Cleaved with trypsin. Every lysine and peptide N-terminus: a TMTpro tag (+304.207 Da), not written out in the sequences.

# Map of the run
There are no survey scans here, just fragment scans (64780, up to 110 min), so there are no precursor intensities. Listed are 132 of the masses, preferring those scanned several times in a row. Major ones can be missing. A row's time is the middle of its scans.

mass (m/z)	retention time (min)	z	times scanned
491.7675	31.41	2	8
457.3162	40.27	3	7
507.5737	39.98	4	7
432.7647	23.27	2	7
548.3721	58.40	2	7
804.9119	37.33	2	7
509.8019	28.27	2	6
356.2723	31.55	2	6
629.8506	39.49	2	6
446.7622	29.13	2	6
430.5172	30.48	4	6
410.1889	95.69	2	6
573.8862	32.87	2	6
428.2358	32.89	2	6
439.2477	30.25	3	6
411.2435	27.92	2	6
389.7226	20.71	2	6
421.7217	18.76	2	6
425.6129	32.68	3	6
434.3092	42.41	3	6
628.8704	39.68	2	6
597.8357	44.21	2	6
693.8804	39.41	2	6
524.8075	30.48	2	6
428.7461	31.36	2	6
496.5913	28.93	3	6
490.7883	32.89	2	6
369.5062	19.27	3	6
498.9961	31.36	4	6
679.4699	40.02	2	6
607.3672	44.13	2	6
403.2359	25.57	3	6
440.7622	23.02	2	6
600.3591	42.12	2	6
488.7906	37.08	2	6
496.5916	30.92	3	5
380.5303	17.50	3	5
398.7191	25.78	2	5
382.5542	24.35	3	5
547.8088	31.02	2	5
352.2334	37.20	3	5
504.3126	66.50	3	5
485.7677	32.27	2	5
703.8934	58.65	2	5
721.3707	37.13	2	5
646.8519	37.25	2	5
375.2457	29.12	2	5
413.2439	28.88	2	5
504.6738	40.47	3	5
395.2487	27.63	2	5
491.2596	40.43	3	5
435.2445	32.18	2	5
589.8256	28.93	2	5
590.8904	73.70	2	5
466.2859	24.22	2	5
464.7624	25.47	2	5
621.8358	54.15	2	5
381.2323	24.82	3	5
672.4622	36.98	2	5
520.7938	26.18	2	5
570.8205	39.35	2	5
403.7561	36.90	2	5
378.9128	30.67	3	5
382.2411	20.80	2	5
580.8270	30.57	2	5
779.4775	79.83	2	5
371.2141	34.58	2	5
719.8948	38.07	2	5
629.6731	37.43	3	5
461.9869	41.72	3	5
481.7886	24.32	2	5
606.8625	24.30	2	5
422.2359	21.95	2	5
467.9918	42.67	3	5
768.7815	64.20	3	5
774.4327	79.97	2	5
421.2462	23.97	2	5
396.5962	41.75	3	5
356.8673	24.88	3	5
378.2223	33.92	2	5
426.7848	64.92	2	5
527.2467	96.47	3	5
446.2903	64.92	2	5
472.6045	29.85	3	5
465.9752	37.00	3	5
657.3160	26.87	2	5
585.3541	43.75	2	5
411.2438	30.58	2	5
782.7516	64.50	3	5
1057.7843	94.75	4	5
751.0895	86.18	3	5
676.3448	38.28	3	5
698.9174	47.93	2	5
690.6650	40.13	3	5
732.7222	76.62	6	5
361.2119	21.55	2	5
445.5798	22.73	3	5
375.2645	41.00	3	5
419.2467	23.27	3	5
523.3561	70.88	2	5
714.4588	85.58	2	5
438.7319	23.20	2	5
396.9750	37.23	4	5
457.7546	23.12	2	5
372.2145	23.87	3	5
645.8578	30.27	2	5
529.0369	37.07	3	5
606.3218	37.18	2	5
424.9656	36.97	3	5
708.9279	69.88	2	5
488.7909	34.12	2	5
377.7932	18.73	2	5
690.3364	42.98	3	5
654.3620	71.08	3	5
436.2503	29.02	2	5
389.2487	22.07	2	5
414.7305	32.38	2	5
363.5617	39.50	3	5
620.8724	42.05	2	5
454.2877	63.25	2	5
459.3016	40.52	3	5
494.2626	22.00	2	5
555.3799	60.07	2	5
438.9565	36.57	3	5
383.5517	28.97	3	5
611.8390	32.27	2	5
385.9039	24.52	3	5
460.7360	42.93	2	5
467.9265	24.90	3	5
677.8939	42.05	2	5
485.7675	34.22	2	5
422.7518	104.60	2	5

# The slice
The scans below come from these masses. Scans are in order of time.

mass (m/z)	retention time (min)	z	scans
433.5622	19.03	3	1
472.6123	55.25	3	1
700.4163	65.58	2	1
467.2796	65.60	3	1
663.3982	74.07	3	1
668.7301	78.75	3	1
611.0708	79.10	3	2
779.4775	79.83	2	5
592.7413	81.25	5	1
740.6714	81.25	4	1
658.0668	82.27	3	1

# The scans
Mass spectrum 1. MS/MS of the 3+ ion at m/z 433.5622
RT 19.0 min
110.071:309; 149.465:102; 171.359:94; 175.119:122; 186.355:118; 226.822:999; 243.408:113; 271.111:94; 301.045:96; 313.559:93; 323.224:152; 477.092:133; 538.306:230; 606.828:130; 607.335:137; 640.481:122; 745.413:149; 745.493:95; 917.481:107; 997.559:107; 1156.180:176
Sequence: no peptide assigned

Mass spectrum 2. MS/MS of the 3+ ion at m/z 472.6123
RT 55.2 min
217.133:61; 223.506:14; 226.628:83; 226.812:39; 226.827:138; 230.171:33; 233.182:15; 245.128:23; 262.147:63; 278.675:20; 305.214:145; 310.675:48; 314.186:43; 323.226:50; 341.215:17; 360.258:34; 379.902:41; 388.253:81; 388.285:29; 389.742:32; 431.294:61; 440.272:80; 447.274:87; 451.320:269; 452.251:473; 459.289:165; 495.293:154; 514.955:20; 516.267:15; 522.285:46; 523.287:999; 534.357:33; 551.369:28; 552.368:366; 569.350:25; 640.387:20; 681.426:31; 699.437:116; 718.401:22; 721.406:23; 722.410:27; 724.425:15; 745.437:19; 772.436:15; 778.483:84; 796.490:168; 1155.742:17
Sequence: M[+15.9949]APPFTK
Probability: 99%
Fragment assignments:
523.287,b2
452.251,b1
552.368,y2
451.320,y1
796.490,y4
459.289,b2-CH4SO
495.293,a2
305.214,cleaved tag
699.437,y3
447.274,y5^2
778.483,y4-H2O
217.133,internal-PF-CO
534.357,y2-H2O
389.742,y4-H2O^2
681.426,y3-H2O
245.128,internal-PF
341.215,y3-H2O^2

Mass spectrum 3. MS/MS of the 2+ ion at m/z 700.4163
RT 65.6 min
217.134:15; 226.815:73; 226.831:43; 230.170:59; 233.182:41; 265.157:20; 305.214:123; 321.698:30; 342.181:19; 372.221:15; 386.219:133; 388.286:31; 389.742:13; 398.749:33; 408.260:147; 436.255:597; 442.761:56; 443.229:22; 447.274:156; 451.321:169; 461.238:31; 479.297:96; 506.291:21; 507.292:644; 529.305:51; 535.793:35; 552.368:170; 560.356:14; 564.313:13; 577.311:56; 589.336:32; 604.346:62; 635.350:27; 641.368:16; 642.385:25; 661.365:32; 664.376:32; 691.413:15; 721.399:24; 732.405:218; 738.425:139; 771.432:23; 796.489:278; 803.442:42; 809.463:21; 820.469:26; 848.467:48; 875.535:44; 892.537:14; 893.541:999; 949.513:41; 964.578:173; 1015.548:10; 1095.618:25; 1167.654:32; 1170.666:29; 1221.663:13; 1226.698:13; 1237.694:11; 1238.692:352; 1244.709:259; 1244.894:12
Against scan 2, this peptide measures about 16.00 Da lighter. Recurring here: scan 2's y1, y2, y4 and y5^2. Shifted by that mass: that scan's b1 to 436.255, b2 to 507.292.
Sequence: MAPPFTK
Probability: 90%
Fragment assignments:
893.541,y5
507.292,b2
436.255,b1
796.489,y4
964.578,y6
552.368,y2
451.321,y1
447.274,y5^2
408.260,a1
305.214,cleaved tag
479.297,a2
604.346,b3
848.467,b5
875.535,y5-H2O
949.513,b6
398.749,y4^2
820.469,a5
443.229,internal-PPFT
342.181,internal-PPF
691.413,p-H2O^2
389.742,y4-H2O^2

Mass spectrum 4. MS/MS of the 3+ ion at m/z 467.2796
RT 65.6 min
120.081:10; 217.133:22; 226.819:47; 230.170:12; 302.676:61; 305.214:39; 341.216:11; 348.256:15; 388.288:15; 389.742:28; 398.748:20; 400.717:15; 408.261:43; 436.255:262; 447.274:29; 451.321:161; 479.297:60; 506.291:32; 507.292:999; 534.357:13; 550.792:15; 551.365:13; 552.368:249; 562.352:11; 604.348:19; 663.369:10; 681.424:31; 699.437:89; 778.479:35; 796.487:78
Same neutral mass as scan 3, in a different charge state and at about the same time. Shared peaks include that scan's b1, b2, b3, y1, y2, y4, y4^2 and y5^2.
Sequence: MAPPFTK
Probability: 99%
Fragment assignments:
507.292,b2
436.255,b1
552.368,y2
451.321,y1
699.437,y3
796.487,y4
479.297,a2
408.261,a1
305.214,cleaved tag
778.479,y4-H2O
681.424,y3-H2O
447.274,y5^2
389.742,y4-H2O^2
398.748,y4^2
604.348,b3
534.357,y2-H2O
341.216,y3-H2O^2
120.081,imm. F

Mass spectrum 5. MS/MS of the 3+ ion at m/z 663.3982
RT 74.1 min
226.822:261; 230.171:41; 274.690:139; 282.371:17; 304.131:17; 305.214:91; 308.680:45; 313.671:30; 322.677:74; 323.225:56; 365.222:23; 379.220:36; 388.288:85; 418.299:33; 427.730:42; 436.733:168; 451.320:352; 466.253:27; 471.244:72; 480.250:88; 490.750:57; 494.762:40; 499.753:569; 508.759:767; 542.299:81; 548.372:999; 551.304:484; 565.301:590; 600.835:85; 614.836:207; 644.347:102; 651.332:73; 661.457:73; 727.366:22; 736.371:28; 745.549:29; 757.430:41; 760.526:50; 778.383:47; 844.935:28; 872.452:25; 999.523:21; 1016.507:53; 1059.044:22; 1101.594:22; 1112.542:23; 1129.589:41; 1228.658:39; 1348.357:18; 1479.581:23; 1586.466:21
Sequence: W[+15.9949]HLDSGLVVIPK
Probability: 65%
Also possible: WH[+15.9949]LDSGLVVIPK, probability 10%; other, probability 25%
Fragment assignments, assuming the first:
548.372,y2
508.759,b6^2
565.301,b7^2
499.753,b6-H2O^2
451.320,y1
614.836,b8^2
436.733,b4^2
274.690,y2^2
644.347,b2
305.214,cleaved tag
480.250,b5^2
322.677,b2^2
661.457,y3
471.244,b5-H2O^2
1016.507,b6
760.526,y4
427.730,b4-H2O^2
757.430,b3
1129.589,b7
1228.658,b8
379.220,b3^2
313.671,b2-H2O^2
872.452,b4
1101.594,a7

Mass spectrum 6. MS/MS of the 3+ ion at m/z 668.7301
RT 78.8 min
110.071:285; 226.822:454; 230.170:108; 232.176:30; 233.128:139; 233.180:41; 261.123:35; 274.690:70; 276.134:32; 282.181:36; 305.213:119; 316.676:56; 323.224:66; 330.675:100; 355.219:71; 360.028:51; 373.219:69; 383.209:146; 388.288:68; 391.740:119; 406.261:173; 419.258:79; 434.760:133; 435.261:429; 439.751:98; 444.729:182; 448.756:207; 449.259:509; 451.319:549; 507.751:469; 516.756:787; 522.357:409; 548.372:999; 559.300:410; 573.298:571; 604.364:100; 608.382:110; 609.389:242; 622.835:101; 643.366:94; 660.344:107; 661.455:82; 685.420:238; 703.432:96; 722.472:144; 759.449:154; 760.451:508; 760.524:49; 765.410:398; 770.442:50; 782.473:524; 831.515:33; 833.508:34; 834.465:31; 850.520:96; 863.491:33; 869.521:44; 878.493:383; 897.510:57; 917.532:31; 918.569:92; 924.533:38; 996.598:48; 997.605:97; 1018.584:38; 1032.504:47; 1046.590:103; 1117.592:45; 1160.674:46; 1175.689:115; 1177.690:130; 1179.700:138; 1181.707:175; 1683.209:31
Sequence: W[+31.9898]HLDSGLVVIPK
Probability: 90%
Fragment assignments:
548.372,y2
516.756,b6^2
573.298,b7^2
451.319,y1
507.751,b6-H2O^2
110.071,imm. H
444.729,b4^2
305.213,cleaved tag
660.344,b2
622.835,b8^2
330.675,b2^2
661.455,y3
274.690,y2^2
760.524,y4
1032.504,b6

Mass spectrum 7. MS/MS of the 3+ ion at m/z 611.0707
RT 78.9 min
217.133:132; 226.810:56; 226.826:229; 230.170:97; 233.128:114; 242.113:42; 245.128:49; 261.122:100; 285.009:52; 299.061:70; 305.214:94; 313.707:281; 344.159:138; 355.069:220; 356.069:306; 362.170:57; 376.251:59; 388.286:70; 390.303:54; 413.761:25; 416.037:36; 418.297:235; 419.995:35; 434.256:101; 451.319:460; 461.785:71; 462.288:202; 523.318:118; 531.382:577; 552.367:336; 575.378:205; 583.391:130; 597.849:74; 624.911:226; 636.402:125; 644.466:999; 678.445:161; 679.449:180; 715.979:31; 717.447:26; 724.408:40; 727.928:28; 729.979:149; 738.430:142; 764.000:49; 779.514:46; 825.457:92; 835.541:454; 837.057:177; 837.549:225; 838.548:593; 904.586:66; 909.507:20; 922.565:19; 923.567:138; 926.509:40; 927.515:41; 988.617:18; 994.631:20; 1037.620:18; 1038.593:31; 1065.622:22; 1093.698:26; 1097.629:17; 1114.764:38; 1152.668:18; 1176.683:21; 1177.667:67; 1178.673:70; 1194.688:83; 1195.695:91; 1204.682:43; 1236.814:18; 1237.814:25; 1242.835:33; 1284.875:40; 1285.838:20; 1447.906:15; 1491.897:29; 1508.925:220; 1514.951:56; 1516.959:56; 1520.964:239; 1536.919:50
Sequence: ELGLKVPLVVR
Probability: 90%
Fragment assignments:
624.911,b6^2
575.378,b5^2
729.979,b8^2
583.391,y5
434.256,b1
305.214,cleaved tag
779.514,b9^2
1284.875,y9
1114.764,y7
717.447,b4

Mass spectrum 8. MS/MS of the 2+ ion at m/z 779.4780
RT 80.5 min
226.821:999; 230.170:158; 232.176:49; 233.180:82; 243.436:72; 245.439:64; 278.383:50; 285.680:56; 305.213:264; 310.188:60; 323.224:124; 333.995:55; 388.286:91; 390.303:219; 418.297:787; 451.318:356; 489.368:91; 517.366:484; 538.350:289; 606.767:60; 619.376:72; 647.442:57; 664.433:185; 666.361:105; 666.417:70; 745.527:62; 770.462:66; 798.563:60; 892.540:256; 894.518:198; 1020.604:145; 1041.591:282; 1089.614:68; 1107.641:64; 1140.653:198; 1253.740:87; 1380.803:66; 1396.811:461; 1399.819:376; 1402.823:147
Sequence: LVFDLQSK
Probability: 99%
Fragment assignments:
418.297,b1
517.366,b2
451.318,y1
538.350,y2
1041.591,y6
305.213,cleaved tag
892.540,b5
390.303,a1
1140.653,y7
894.518,y5
664.433,b3
1020.604,b6
489.368,a2
666.417,y3
1089.614,b7-H2O
770.462,p-H2O^2
1107.641,b7

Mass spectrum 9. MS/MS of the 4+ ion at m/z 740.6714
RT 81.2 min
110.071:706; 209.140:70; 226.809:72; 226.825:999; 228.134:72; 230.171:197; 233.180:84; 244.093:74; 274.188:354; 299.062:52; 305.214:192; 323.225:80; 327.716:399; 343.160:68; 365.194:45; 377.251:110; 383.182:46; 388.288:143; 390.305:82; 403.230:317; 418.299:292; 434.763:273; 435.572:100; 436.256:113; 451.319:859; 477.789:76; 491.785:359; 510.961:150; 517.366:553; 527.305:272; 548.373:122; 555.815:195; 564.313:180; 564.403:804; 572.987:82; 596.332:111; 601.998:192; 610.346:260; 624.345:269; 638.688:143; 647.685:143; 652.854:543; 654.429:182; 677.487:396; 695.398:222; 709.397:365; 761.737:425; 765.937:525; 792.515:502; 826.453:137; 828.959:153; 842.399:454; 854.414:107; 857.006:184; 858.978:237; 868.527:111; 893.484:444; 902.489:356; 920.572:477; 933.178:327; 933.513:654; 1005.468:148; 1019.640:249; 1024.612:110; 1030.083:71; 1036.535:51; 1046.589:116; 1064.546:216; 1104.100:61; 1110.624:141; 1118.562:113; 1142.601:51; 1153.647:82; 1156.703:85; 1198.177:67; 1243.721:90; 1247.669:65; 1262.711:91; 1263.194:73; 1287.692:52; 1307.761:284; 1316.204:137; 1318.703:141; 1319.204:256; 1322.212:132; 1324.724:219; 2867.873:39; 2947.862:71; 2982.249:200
Sequence: IVHVDNAGHGLLWSHVQDILK
Probability: 99%
Fragment assignments:
451.319,y1
564.403,y2
110.071,imm. H
517.366,b2
652.854,b10^2
765.937,b12^2
792.515,y4
920.572,y5
893.484,b14-H2O^2
761.737,b18^3
327.716,b3^2
677.487,y3
709.397,b11^2
491.785,b6^2
902.489,b14^2
418.299,b1
434.763,b5^2
527.305,b7^2
624.345,b9^2
1019.640,y6
858.978,b13^2
555.815,b8^2
305.214,cleaved tag
601.998,b14^3
857.006,y12^2
654.429,b3
510.961,b12^3
647.685,b15^3
1110.624,b8
1046.589,y16^2
868.527,b5
377.251,b4^2
435.572,b10^3
1243.721,y8
1156.703,y7
572.987,b13^3
390.305,a1
244.093,internal-QD
228.134,internal-VQ
343.160,internal-VQD
1247.669,b9
1104.100,y17^2
365.194,internal-HVQ

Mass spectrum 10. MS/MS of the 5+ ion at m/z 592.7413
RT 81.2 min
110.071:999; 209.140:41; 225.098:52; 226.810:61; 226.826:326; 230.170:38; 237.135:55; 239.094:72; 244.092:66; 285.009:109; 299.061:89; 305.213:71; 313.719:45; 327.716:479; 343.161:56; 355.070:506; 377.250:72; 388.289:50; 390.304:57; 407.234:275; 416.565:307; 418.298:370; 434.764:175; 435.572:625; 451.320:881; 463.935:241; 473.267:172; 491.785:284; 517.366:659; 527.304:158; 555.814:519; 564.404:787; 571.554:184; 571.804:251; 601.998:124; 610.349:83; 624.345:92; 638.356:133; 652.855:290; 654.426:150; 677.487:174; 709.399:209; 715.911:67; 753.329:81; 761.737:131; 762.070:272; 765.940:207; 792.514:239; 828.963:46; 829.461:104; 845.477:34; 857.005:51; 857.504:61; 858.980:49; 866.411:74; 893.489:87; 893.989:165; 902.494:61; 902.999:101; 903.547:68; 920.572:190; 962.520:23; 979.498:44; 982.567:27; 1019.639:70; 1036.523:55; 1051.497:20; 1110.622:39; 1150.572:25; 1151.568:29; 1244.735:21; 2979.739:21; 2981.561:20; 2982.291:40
Same neutral mass as scan 9, at another charge and at about the same time. Recurring here: scan 9's b18^3, y1, y2, y3, y4, y5, y6 and y12^2.
Sequence: IVHVDNAGHGLLWSHVQDILK
Probability: 99%
Fragment assignments:
110.071,imm. H
451.320,y1
564.404,y2
517.366,b2
435.572,b10^3
555.814,b8^2
327.716,b3^2
418.298,b1
416.565,b9^3
652.855,b10^2
491.785,b6^2
762.070,b18^3+i
792.514,y4
709.399,b11^2
765.940,b12^2
920.572,y5
434.764,b5^2
677.487,y3
473.267,b11^3
893.989,b14-NH3^2
527.304,b7^2
654.426,b3
761.737,b18^3
601.998,b14^3
902.999,b14^2+i
624.345,b9^2
893.489,b14-H2O^2
377.250,b4^2
305.213,cleaved tag
1019.639,y6
903.547,y5-NH3
244.092,internal-QD
902.494,b14^2
857.504,y12^2+i
390.304,a1
343.161,internal-VQD
237.135,internal-VH
225.098,internal-SH
857.005,y12^2
858.980,b13^2
209.140,internal-VH-CO
1110.622,b8
982.567,b6

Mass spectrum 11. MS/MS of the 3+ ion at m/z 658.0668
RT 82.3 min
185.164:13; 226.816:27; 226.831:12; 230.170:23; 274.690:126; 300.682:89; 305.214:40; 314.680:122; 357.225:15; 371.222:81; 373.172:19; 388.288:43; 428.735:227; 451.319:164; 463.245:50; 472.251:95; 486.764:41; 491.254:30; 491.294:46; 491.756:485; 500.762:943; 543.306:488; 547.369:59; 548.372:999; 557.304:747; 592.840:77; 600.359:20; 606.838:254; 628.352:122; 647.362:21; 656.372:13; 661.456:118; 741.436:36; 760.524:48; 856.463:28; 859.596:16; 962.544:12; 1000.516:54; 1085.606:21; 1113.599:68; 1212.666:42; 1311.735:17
Relative to scan 6, the neutral mass is about 31.99 Da lighter. The peaks in common include scan 6's y1, y2, y2^2, y3 and y4. Moved by the same mass, divided by the ion's charge: scan 6's b2 to 628.352, b2^2 to 314.680, b4^2 to 428.735, b6 to 1000.516, b6^2 to 500.762.
Sequence: WHLDSGLVVIPK
Probability: 99%
Fragment assignments:
548.372,y2
500.762,b6^2
557.304,b7^2
491.756,b6-H2O^2
606.838,b8^2
428.735,b4^2
451.319,y1
274.690,y2^2
628.352,b2
314.680,b2^2
661.456,y3
472.251,b5^2
371.222,b3^2
1113.599,b7
1000.516,b6
463.245,b5-H2O^2
760.524,y4
491.294,b1
1212.666,b8
305.214,cleaved tag
741.436,b3
856.463,b4
647.362,b9-H2O^2
1085.606,a7
600.359,a2
373.172,internal-LDSG
1311.735,b9
859.596,y5
656.372,b9^2

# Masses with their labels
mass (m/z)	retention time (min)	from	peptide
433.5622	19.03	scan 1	unassigned
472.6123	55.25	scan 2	M[+15.9949]APPFTK
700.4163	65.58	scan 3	MAPPFTK
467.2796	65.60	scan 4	MAPPFTK
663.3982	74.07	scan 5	W[+15.9949]HLDSGLVVIPK (uncertain)
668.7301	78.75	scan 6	W[+31.9898]HLDSGLVVIPK
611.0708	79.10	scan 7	ELGLKVPLVVR
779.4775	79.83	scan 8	LVFDLQSK
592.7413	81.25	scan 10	IVHVDNAGHGLLWSHVQDILK
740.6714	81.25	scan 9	IVHVDNAGHGLLWSHVQDILK
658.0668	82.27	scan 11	WHLDSGLVVIPK